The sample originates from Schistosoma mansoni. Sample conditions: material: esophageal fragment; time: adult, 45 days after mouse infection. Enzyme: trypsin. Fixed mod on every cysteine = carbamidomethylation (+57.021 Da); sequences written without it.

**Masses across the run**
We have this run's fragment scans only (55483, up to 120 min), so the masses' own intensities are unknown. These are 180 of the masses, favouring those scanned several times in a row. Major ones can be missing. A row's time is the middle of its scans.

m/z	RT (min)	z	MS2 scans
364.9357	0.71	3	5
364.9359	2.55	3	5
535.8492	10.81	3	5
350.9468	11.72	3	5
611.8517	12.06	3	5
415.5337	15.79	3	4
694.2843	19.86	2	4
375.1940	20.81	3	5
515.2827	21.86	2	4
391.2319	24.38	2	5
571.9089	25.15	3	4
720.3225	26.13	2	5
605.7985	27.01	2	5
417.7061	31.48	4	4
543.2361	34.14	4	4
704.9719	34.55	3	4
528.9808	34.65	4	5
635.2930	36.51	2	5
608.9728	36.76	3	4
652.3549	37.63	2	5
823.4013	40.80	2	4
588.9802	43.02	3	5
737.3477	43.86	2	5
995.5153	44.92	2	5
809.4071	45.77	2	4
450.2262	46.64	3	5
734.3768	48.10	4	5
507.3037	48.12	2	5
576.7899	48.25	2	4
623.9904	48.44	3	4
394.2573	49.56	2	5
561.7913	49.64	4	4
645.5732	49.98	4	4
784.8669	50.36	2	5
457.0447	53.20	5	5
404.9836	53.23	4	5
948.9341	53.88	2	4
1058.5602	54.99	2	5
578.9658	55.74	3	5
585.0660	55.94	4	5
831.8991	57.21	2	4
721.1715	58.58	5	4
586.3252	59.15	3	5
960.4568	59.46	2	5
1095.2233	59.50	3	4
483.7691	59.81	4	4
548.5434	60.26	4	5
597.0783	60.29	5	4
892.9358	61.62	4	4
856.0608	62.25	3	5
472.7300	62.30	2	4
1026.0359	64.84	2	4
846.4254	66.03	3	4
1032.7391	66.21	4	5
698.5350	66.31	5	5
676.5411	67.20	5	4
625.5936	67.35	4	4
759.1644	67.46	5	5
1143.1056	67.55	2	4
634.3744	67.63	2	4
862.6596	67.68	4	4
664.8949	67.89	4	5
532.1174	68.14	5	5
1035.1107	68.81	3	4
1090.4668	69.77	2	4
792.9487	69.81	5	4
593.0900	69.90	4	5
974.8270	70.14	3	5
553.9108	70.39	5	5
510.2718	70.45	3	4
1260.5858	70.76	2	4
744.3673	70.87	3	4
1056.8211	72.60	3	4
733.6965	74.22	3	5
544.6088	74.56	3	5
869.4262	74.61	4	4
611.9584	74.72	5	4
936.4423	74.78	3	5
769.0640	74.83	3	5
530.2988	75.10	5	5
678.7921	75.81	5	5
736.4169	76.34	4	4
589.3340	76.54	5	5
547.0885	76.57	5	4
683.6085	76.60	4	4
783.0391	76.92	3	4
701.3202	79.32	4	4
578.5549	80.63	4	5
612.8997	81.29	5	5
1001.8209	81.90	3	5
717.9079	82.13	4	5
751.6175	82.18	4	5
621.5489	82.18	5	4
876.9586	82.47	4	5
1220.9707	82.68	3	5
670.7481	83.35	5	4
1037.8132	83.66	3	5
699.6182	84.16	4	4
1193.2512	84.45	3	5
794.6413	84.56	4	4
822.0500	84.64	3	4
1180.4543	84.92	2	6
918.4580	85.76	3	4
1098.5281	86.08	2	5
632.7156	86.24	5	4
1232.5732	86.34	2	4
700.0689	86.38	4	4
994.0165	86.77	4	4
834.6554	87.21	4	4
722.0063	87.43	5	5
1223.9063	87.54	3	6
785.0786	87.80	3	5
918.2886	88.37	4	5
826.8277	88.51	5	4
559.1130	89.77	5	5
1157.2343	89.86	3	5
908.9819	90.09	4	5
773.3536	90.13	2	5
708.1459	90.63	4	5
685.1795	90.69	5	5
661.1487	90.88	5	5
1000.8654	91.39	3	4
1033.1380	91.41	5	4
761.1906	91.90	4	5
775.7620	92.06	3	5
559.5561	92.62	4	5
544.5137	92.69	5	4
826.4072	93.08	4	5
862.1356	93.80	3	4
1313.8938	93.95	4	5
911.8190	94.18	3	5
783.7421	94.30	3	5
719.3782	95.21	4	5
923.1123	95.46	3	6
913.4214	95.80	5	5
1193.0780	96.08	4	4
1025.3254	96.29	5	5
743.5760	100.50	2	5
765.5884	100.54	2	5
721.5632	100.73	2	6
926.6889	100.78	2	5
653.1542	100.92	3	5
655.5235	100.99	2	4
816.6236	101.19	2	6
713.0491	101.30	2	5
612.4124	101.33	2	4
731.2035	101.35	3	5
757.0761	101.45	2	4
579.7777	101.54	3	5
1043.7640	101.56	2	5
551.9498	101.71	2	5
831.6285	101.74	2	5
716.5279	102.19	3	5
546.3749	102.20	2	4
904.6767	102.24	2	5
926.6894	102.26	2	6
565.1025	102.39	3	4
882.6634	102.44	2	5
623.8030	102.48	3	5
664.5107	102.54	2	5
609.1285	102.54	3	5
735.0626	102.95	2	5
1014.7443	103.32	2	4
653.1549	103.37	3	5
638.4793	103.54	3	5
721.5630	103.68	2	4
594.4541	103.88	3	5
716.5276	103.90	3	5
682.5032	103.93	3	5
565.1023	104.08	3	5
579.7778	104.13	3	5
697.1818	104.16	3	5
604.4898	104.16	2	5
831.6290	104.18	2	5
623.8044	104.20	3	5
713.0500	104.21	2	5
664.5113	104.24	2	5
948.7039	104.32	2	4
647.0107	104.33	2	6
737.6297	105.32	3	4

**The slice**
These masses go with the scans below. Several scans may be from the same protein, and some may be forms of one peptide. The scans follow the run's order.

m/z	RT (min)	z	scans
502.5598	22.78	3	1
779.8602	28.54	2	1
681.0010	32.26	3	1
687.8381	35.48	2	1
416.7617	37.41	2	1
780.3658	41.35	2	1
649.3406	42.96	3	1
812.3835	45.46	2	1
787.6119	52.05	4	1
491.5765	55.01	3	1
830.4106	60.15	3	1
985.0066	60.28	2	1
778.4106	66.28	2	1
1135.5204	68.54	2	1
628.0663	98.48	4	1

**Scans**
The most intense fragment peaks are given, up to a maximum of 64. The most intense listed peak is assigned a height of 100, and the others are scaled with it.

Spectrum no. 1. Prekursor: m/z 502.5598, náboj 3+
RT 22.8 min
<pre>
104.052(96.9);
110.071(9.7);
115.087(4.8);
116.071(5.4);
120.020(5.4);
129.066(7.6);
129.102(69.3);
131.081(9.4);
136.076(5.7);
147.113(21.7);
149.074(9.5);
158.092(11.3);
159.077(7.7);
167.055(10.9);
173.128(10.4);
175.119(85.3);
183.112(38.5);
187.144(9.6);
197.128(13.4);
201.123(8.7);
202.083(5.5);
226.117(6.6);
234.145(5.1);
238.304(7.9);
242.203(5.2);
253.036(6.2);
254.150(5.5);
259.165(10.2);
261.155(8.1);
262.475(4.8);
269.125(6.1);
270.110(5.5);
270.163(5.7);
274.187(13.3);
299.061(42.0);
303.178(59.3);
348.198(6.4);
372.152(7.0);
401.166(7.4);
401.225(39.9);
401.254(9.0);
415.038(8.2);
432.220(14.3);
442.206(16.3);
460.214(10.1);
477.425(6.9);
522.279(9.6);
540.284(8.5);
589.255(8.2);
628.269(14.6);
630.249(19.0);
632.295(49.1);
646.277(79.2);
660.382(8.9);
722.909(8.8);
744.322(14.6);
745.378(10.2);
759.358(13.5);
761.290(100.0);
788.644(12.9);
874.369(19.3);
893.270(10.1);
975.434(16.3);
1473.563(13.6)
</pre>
Peaks accounted for:
- 104.052: Imm-M
- 158.092: y1-NH3
- 175.119: y1
- 303.178: y2
- 432.220: y3
- 632.295: y5
- 745.378: y6
- 761.290: b6
- 874.369: b7
- 975.434: y8
Interpretation: MQDRDDLEAEQR
Assignment confidence: high, 99%
Competing matches: none
Protein: FACT complex subunit (A0A5K4F3N8)

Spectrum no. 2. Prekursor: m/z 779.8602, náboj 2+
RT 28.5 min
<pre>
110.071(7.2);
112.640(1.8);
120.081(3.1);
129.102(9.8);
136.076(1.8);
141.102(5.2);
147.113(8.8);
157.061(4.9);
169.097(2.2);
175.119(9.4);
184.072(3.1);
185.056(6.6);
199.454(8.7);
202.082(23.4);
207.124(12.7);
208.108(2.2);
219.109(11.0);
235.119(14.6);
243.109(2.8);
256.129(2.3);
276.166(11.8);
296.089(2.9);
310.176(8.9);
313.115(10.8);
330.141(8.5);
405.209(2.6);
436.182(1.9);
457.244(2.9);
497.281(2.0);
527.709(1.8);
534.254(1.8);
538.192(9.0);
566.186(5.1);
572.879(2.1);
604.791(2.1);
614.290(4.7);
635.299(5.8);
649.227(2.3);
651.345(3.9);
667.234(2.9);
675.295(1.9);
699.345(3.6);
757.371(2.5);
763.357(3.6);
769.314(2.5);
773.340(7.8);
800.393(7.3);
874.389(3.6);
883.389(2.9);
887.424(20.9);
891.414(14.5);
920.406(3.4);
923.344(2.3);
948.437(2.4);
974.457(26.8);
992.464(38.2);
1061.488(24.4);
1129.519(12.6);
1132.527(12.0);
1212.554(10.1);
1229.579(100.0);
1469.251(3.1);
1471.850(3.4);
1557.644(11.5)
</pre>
Peaks accounted for:
- 120.081: Imm-F
- 129.102: y1-H2O
- 136.076: Imm-Y
- 141.102: internal-PA-CO
- 147.113: y1
- 169.097: internal-PA
- 184.072: b2-H2O
- 185.056: b2-NH3
- 202.082: b2
- 243.109: internal-NQ
- 256.129: internal-PAS
- 310.176: y2
- 313.115: b3-NH3
- 330.141: b3
- 457.244: y3
- 699.345: y5
- 800.393: y6
- 887.424: y7
- 974.457: y8
- 1061.488: y9
- 1132.527: y10
- 1212.554: y11-NH3
- 1229.579: y11
Interpretation: SNQPASSSTNQFYK
Assignment confidence: high, 99%
Competing matches: none
Protein: TGc domain-containing protein (A0A5K4F480)

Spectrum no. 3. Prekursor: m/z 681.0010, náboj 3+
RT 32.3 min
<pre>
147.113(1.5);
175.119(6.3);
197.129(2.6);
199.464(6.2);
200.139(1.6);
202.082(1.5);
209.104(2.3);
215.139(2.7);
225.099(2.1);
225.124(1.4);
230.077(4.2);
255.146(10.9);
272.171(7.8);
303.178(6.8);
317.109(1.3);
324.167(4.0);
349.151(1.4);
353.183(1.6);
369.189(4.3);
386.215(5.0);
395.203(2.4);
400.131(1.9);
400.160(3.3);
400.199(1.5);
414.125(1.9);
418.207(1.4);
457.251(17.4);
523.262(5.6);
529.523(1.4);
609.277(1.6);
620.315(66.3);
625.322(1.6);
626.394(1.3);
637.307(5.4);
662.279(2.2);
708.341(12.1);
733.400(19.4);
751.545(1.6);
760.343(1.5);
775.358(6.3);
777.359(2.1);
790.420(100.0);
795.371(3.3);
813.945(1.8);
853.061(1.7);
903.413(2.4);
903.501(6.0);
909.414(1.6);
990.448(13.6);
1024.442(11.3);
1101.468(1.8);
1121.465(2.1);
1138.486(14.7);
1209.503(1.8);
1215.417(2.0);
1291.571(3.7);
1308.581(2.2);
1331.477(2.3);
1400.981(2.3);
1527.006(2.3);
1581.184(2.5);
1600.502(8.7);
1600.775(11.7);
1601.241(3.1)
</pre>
Peaks accounted for:
- 175.119: y1
- 202.082: internal-SN
- 209.104: internal-HA
- 225.099: internal-SH
- 230.077: internal-ND
- 255.146: y2-NH3
- 272.171: y2
- 317.109: internal-SND
- 324.167: b3
- 349.151: internal-YAN
- 369.189: y3-NH3
- 386.215: y3
- 395.203: b4
- 457.251: y4
- 523.262: b5
- 620.315: y5
- 637.307: b6
- 708.341: b7
- 733.400: y6
- 777.359: b8-H2O
- 790.420: y7
- 795.371: b8
- 903.501: y8
- 909.414: b9
- 1024.442: b10
- 1121.465: b11-NH3
- 1138.486: b11
- 1291.571: b13-NH3
- 1308.581: b13
Interpretation: VSHAQNASNDNLGIYANPR
Assignment confidence: high, 99%
Competing matches: none
Protein: LsmAD domain-containing protein (A0A5K4F317)

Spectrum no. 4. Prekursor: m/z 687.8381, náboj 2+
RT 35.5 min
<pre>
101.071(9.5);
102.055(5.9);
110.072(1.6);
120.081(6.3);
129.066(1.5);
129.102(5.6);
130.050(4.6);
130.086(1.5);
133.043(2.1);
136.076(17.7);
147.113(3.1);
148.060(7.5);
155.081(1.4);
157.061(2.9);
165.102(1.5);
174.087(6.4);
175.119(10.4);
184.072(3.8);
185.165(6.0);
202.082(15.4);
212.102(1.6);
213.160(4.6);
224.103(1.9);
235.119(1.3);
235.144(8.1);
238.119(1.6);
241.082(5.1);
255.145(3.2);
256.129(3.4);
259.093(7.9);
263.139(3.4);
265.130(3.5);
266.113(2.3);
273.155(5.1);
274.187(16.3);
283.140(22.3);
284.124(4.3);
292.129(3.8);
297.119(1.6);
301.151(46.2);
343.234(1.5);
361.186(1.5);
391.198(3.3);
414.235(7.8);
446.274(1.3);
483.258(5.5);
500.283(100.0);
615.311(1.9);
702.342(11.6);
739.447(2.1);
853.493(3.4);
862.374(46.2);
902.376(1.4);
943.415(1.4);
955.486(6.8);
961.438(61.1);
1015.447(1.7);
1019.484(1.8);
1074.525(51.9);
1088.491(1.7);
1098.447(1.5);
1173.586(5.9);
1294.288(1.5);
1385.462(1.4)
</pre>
Peaks accounted for:
- 102.055: Imm-E
- 133.043: Imm-C(cam)
- 174.087: a2
- 175.119: y1
- 184.072: b2-H2O
- 185.165: internal-VI-CO
- 202.082: b2
- 213.160: internal-VI
- 273.155: a3
- 274.187: y2
- 283.140: b3-H2O
- 284.124: b3-NH3
- 301.151: b3
- 414.235: b4
- 483.258: y4-NH3
- 500.283: y4
- 615.311: y5
- 702.342: y6
- 862.374: y7
- 961.438: y8
- 1074.525: y9
- 1173.586: y10
Interpretation: NSVIVCSDPEVR
Assignment confidence: high, 99%
Competing matches: none
Protein: TGc domain-containing protein (A0A5K4F480)

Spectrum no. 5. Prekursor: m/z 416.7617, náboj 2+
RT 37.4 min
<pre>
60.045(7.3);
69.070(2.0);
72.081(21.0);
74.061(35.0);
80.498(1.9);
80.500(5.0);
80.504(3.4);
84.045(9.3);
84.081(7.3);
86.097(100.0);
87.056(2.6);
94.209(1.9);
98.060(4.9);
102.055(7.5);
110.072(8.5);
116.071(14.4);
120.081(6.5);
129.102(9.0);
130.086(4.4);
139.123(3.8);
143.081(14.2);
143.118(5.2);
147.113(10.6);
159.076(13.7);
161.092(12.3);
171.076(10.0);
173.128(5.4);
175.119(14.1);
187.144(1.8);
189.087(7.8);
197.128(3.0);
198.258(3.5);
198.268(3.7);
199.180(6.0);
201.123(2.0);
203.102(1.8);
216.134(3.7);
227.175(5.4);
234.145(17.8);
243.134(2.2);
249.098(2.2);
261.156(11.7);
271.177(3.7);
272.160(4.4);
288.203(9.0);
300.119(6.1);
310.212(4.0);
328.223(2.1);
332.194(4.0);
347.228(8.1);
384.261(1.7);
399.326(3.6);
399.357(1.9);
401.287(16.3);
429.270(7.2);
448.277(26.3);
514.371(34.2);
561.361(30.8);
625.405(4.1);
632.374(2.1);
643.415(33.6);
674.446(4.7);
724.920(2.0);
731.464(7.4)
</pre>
Peaks accounted for:
- 60.045: Imm-S
- 74.061: a1
- 84.081: Imm-K-NH3
- 86.097: Imm-L/I
- 129.102: y1-H2O
- 130.086: y1-NH3
- 147.113: y1
- 159.076: b2
- 173.128: internal-LS-CO
- 199.180: internal-II-CO
- 201.123: internal-LS
- 216.134: y2-H2O
- 227.175: internal-II
- 234.145: y2
- 272.160: b3
- 310.212: internal-IIT-H2O
- 328.223: internal-IIT
- 347.228: y3
- 448.277: y4
- 561.361: y5
- 674.446: y6
- 731.464: y7
Interpretation: TGIITLSK
Assignment confidence: fairly high, 90%
Competing matches: none
Protein: Tegumental antigen (SmTAL7, I4EC26)

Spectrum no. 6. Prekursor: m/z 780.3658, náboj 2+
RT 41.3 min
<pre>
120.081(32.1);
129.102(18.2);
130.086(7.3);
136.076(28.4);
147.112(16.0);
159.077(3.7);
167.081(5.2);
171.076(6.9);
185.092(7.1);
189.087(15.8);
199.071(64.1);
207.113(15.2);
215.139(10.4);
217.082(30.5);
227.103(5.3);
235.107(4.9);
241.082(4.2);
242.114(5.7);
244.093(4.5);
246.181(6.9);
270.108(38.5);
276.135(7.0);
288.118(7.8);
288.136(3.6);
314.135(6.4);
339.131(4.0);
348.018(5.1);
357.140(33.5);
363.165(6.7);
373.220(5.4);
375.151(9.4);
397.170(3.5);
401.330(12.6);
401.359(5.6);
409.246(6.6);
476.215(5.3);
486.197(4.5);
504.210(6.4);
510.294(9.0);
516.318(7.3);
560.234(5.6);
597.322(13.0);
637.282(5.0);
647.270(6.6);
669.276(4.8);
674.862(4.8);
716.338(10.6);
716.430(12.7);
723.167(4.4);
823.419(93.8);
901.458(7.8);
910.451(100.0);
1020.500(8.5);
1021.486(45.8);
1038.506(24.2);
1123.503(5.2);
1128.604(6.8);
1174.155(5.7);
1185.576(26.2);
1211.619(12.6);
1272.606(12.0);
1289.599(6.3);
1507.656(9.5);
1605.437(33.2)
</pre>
Peaks accounted for:
- 120.081: Imm-F
- 129.102: y1-H2O
- 130.086: y1-NH3
- 136.076: Imm-Y
- 147.112: y1
- 159.077: internal-AS
- 167.081: internal-SP-H2O
- 185.092: internal-SP
- 189.087: a2
- 199.071: b2-H2O
- 207.113: internal-SF-CO
- 217.082: b2
- 227.103: internal-PE
- 235.107: internal-SF
- 246.181: y2
- 270.108: b3-H2O
- 276.135: internal-FQ
- 288.118: b3
- 314.135: internal-SPE
- 357.140: b4-H2O
- 363.165: internal-SFQ
- 375.151: b4
- 409.246: y3
- 504.210: b5-H2O
- 510.294: y4
- 597.322: y5
- 823.419: y7
- 910.451: y8
- 1020.500: y9-H2O
- 1021.486: y9-NH3
- 1038.506: y9
- 1185.576: y10
- 1272.606: y11
Interpretation: DTASFQSPESTYVK
Assignment confidence: high, 99%
Competing matches: none
Protein: FACT complex subunit (A0A5K4F3N8)

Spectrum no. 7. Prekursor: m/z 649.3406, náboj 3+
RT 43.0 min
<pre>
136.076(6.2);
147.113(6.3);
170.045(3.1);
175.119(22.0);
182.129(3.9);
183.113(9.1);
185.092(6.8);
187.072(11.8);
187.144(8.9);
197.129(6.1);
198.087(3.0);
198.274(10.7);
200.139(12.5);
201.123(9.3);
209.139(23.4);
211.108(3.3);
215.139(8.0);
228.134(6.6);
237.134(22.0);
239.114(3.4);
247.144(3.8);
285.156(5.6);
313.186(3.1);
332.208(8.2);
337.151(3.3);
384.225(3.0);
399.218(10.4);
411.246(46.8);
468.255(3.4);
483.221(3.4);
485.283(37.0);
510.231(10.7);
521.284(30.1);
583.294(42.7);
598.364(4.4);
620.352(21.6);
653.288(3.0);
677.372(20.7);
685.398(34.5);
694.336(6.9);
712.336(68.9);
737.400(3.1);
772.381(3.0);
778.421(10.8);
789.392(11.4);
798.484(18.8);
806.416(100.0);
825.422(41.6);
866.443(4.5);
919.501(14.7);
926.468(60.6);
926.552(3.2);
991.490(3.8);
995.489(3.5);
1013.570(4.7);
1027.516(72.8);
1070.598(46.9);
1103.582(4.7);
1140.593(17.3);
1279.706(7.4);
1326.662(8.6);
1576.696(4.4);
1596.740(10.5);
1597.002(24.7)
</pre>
Peaks accounted for:
- 175.119: y1
- 187.072: internal-GE
- 187.144: internal-IT-CO
- 197.129: internal-IT-H2O
- 209.139: a2
- 215.139: internal-IT
- 237.134: b2
- 332.208: b3-H2O
- 384.225: internal-VIGN
- 411.246: y3
- 521.284: b5
- 583.294: y5
- 620.352: b6
- 677.372: b7
- 712.336: y6
- 778.421: a8
- 789.392: b8-NH3
- 806.416: b8
- 825.422: y7
- 919.501: b9
- 926.468: y8
- 1027.516: y9
- 1103.582: b11-H2O
- 1140.593: y10
- 1326.662: y12
Interpretation: HVIGNVGEITTIEGDHVR
Assignment confidence: high, 99%
Competing matches: none
Protein: LsmAD domain-containing protein (A0A5K4F317)
Apparently also in the isolation window: QVGSQLSIPGGVR, charge 2, m/z 649.37; its peaks: b2 228.134, b3 285.156, y5 485.283, y6 598.364, y7 685.398, y8 798.484, y10 1013.570, y11 1070.598

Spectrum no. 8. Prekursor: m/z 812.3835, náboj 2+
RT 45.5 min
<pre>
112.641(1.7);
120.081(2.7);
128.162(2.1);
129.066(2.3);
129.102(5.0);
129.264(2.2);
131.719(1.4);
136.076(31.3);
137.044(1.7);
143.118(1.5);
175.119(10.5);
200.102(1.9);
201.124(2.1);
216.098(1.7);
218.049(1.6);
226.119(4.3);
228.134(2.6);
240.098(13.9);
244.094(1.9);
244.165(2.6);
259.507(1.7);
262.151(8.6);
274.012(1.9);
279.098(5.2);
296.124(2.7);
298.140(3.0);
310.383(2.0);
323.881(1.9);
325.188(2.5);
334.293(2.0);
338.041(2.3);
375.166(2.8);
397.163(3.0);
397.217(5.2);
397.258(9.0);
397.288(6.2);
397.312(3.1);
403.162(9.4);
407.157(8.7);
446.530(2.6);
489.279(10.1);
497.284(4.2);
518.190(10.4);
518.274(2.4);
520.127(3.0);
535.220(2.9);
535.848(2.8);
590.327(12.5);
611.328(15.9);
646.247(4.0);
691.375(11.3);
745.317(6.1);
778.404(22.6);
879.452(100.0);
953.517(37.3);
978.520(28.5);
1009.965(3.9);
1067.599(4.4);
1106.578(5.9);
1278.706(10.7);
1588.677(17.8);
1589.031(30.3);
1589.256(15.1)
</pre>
Peaks accounted for:
- 136.076: Imm-Y
- 175.119: y1
- 201.124: internal-VT
- 216.098: internal-TGG
- 228.134: internal-QV
- 240.098: b2
- 244.094: internal-DQ
- 262.151: y2
- 279.098: internal-YD
- 375.166: a3
- 403.162: b3
- 407.157: internal-QYD
- 489.279: y5
- 518.190: b4
- 590.327: y6
- 646.247: b5
- 691.375: y7
- 745.317: b6
- 778.404: y8
- 879.452: y9
- 978.520: y10
- 1106.578: y11
Interpretation: [Gln->pyro-Glu]-QQYDQVTSTTGGLSR
Assignment confidence: high, 99%
Competing matches: none
Protein: TGc domain-containing protein (A0A5K4F480)

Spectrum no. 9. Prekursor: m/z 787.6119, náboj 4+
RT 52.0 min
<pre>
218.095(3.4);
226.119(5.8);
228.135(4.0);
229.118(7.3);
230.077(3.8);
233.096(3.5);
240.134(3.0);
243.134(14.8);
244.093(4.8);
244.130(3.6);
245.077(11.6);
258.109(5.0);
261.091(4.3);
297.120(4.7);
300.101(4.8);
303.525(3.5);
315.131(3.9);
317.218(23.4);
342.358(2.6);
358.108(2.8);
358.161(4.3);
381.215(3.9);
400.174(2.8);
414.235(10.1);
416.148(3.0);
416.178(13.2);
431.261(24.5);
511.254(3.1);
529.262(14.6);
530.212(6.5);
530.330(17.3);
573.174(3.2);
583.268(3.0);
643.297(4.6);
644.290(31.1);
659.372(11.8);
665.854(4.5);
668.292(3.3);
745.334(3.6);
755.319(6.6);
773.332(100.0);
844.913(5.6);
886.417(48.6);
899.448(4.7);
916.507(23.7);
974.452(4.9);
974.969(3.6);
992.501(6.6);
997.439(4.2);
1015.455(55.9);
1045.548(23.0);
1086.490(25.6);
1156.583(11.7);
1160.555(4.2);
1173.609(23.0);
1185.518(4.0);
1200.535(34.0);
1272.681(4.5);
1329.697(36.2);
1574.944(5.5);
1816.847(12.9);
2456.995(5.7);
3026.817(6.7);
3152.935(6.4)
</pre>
Peaks accounted for:
- 226.119: b2-H2O
- 228.135: internal-VQ
- 229.118: internal-DL
- 230.077: internal-DN
- 233.096: internal-ME-CO
- 243.134: internal-EL
- 244.093: internal-NE
- 244.130: b2
- 245.077: internal-DE
- 258.109: internal-QE
- 261.091: internal-ME
- 297.120: internal-EAN-H2O
- 315.131: internal-EAN
- 317.218: y3
- 358.161: internal-LDE
- 414.235: y4-NH3
- 416.178: b4
- 431.261: y4
- 511.254: b5-H2O
- 529.262: b5
- 530.330: y5
- 644.290: b6
- 659.372: y6
- 745.334: a7
- 755.319: b7-H2O
- 773.332: b7
- 886.417: b8
- 916.507: y8
- 974.452: y17++
- 997.439: b9-H2O
- 1015.455: b9
- 1045.548: y9
- 1086.490: b10
- 1156.583: y10-NH3
- 1173.609: y10
- 1200.535: b11
- 1272.681: y11
- 1329.697: y12
- 1816.847: y16
Interpretation: DKGDLDELEANMEDNEGVQEKEEVNLGK
Assignment confidence: high, 99%
Competing matches: none
Protein: Synaptotagmin (A0A3Q0KTW8)

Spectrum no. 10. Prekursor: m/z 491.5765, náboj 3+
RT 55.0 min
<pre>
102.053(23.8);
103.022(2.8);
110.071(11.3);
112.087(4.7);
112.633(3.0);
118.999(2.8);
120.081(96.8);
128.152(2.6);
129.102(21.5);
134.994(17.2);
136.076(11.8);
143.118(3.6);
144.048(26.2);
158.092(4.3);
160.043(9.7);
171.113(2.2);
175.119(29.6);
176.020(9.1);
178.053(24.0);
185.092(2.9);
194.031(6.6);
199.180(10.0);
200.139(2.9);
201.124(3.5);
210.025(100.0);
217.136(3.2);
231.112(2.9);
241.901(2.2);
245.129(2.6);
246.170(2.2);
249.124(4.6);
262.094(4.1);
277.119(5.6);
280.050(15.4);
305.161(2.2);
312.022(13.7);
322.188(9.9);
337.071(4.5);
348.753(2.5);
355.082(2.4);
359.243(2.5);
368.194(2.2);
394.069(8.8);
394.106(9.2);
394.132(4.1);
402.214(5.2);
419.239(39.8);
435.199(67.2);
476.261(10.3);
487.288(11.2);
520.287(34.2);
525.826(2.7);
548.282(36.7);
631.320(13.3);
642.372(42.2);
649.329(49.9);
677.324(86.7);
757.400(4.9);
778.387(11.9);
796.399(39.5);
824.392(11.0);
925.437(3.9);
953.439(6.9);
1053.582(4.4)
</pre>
Peaks accounted for:
- 112.087: Imm-R-NH3
- 120.081: Imm-F
- 136.076: Imm-Y
- 158.092: y1-NH3
- 175.119: y1
- 245.129: internal-PF
- 249.124: internal-EF-CO
- 277.119: internal-EF
- 305.161: y2-NH3
- 322.188: y2
- 402.214: y3-NH3
- 419.239: y3
- 435.199: b3
- 520.287: y4
- 548.282: b4
- 631.320: y5-H2O
- 649.329: y5
- 677.324: b5
- 778.387: y6-H2O
- 796.399: y6
- 824.392: b6
- 925.437: y7
- 953.439: b7
Interpretation: RYDLEFETPFR
Assignment confidence: high, 99%
Competing matches: none
Protein: FACT complex subunit (A0A5K4F3N8)

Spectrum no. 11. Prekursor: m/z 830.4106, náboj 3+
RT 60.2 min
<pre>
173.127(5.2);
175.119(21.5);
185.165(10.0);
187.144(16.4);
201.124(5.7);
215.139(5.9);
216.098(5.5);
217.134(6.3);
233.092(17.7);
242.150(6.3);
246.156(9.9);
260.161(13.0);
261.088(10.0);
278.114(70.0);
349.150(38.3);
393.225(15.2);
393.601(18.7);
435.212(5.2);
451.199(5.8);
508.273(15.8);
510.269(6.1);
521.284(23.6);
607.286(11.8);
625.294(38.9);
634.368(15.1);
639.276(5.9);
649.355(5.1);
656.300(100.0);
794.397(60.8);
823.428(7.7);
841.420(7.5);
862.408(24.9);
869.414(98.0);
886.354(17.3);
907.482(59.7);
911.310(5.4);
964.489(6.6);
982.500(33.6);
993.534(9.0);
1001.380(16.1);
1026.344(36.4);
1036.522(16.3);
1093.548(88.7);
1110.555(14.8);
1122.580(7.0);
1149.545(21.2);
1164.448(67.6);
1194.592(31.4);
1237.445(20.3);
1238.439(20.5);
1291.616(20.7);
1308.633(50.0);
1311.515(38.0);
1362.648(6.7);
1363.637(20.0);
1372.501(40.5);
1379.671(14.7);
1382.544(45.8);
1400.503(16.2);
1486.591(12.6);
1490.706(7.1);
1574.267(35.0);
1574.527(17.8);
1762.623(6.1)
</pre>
Peaks accounted for:
- 173.127: internal-LS-CO
- 175.119: y1
- 201.124: internal-LS
- 216.098: internal-NT
- 242.150: internal-IQ
- 246.156: y2
- 393.225: y3
- 435.212: b8++
- 510.269: b5
- 521.284: y4
- 607.286: b6-H2O
- 625.294: b6
- 634.368: y5
- 794.397: y6
- 841.420: a8
- 869.414: b8
- 907.482: y7
- 964.489: b9-H2O
- 982.500: b9
- 1036.522: y8
- 1093.548: y9
- 1110.555: b10
- 1149.545: b21-NH3++
- 1194.592: y10
- 1291.616: y11-NH3
- 1308.633: y11
- 1362.648: y12-NH3
- 1379.671: y12
- 1490.706: y13-NH3
Interpretation: ALSHTDPFIQANTGELCIQFAR
Assignment confidence: high, 99%
Competing matches: none
Protein: TGc domain-containing protein (A0A5K4F480)

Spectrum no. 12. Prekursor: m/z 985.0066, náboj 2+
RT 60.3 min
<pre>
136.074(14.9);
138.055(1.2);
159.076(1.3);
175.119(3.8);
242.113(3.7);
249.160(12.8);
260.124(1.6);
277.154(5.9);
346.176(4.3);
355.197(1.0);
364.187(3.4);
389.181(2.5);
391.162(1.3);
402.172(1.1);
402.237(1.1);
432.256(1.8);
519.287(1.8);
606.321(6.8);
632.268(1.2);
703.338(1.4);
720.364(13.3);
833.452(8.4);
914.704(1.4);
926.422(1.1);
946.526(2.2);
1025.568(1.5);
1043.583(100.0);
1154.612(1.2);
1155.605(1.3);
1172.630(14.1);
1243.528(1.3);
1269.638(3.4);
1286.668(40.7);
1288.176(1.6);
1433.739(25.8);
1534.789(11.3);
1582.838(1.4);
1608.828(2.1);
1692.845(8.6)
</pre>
Peaks accounted for:
- 136.074: Imm-Y
- 159.076: internal-SA
- 175.119: y1
- 242.113: internal-SAT-H2O
- 249.160: a2
- 260.124: internal-SAT
- 277.154: b2
- 346.176: b3-H2O
- 364.187: b3
- 391.162: internal-FNE
- 432.256: y4
- 519.287: y5
- 606.321: y6
- 703.338: y7-NH3
- 720.364: y7
- 833.452: y8
- 926.422: b8
- 946.526: y9
- 1025.568: y10-H2O
- 1043.583: y10
- 1154.612: y11-H2O
- 1155.605: y11-NH3
- 1172.630: y11
- 1269.638: y12-NH3
- 1286.668: y12
- 1433.739: y13
- 1534.789: y14
- 1692.845: y16
Interpretation: YLSATFNEPLLNSSGSLR
Assignment confidence: high, 99%
Competing matches: none
Protein: TGc domain-containing protein (A0A5K4F480)

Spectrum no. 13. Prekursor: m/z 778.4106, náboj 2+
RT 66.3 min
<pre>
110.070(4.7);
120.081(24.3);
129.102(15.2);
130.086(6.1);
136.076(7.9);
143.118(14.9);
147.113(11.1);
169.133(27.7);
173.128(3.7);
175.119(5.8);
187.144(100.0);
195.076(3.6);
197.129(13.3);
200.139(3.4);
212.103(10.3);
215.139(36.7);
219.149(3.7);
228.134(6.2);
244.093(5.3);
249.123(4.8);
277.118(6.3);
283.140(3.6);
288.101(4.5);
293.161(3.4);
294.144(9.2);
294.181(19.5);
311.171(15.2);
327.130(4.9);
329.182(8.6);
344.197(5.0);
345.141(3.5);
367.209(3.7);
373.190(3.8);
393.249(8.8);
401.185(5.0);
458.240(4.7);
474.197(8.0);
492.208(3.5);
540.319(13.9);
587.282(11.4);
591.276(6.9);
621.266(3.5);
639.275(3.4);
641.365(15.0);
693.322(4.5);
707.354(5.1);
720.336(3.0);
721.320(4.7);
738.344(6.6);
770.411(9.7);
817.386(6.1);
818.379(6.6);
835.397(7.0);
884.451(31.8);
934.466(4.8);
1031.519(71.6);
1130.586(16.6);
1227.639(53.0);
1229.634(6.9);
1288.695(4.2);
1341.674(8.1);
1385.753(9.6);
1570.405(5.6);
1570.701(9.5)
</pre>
Peaks accounted for:
- 120.081: Imm-F
- 129.102: y1-H2O
- 130.086: y1-NH3
- 147.113: y1
- 187.144: a2
- 197.129: b2-H2O
- 200.139: internal-LN-CO
- 212.103: internal-NP
- 215.139: b2
- 228.134: internal-LN
- 244.093: internal-NE
- 249.123: internal-TF
- 294.181: y2
- 311.171: b3-H2O
- 327.130: internal-NET-H2O
- 329.182: b3
- 344.197: internal-PVF
- 345.141: internal-NET
- 393.249: y3
- 458.240: internal-NPVF
- 492.208: internal-FNET
- 540.319: y4
- 587.282: internal-PVFNE
- 641.365: y5
- 770.411: y6
- 884.451: y7
- 1031.519: y8
- 1130.586: y9
- 1227.639: y10
- 1341.674: y11
Interpretation: TLNPVFNETFVFK
Assignment confidence: high, 99%
Competing matches: none
Protein: Synaptotagmin (A0A3Q0KTW8)

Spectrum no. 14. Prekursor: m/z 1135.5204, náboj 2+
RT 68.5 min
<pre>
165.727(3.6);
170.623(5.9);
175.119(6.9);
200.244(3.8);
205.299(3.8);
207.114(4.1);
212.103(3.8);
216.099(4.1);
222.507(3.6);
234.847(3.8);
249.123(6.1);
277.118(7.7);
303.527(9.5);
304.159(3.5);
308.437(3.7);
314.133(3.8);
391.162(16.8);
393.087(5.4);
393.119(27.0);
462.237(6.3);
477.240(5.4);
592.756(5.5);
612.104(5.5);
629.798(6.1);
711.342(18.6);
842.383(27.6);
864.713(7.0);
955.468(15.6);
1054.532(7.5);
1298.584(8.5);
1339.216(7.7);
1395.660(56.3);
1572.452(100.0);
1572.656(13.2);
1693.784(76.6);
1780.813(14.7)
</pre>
Peaks accounted for:
- 175.119: y1
- 212.103: internal-PN
- 216.099: internal-TN
- 249.123: a2
- 277.118: b2
- 314.133: internal-SPE
- 391.162: b3
- 477.240: y4
- 711.342: y6
- 842.383: y7
- 955.468: y8
- 1054.532: y9
- 1395.660: y12
- 1693.784: y15
- 1780.813: y16
Interpretation: FENVSPNSPEDVLMSFSTNR
Assignment confidence: high, 99%
Competing matches: none
Protein: TGc domain-containing protein (A0A5K4F480)

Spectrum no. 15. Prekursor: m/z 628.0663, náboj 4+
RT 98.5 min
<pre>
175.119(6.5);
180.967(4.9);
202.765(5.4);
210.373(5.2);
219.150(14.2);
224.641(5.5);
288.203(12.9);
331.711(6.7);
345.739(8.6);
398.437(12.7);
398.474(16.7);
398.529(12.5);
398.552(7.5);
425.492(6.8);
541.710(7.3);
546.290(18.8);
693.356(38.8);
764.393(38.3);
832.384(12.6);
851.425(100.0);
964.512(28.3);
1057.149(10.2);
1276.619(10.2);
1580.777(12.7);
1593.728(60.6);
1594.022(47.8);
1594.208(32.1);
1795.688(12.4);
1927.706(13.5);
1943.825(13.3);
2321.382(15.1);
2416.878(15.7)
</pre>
Peaks accounted for: none
Interpretation: no reliable match
A peptide near this m/z would explain some peaks: VFGGDLEEALSAFEELR, charge 3, m/z 627.98; its peaks: y1 175.119, y2 288.203, y4 546.290, y5 693.356, y6 764.393, y7 851.425, y8 964.512

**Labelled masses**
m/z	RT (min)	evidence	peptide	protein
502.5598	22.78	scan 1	MQDRDDLEAEQR	FACT complex subunit (A0A5K4F3N8)
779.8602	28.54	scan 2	SNQPASSSTNQFYK	TGc domain-containing protein (A0A5K4F480)
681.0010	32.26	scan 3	VSHAQNASNDNLGIYANPR	LsmAD domain-containing protein (A0A5K4F317)
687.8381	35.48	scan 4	NSVIVCSDPEVR	TGc domain-containing protein (A0A5K4F480)
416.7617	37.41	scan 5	TGIITLSK	SmTAL7
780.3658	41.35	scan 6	DTASFQSPESTYVK	FACT complex subunit (A0A5K4F3N8)
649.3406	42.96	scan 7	HVIGNVGEITTIEGDHVR	LsmAD domain-containing protein (A0A5K4F317)
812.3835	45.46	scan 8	[Gln->pyro-Glu]-QQYDQVTSTTGGLSR	TGc domain-containing protein (A0A5K4F480)
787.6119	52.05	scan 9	DKGDLDELEANMEDNEGVQEKEEVNLGK	Synaptotagmin (A0A3Q0KTW8)
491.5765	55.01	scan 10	RYDLEFETPFR	FACT complex subunit (A0A5K4F3N8)
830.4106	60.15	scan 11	ALSHTDPFIQANTGELCIQFAR	TGc domain-containing protein (A0A5K4F480)
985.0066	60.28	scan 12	YLSATFNEPLLNSSGSLR	TGc domain-containing protein (A0A5K4F480)
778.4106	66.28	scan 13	TLNPVFNETFVFK	Synaptotagmin (A0A3Q0KTW8)
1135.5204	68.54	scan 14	FENVSPNSPEDVLMSFSTNR	TGc domain-containing protein (A0A5K4F480)
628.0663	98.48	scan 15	unlabelled	-

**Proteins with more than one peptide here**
- Scans 1, 6 and 10: 3 peptides of FACT complex subunit (A0A5K4F3N8). These scans cover residues 626-639, 801-812 and 837-847 of its 1091 residues.
- Scans 2, 4, 8, 11, 12 and 14: 6 peptides of TGc domain-containing protein (A0A5K4F480). These scans cover residues 92-111, 550-567, 774-802, 1070-1081 and 1349-1370 of its 1562 residues.
- Scans 3 and 7: 2 peptides of LsmAD domain-containing protein (A0A5K4F317). These scans cover residues 30-48 and 56-73 of its 823 residues.
- Scans 9 and 13: 2 peptides of Synaptotagmin (A0A3Q0KTW8). These scans cover residues 114-141 and 198-210 of its 429 residues.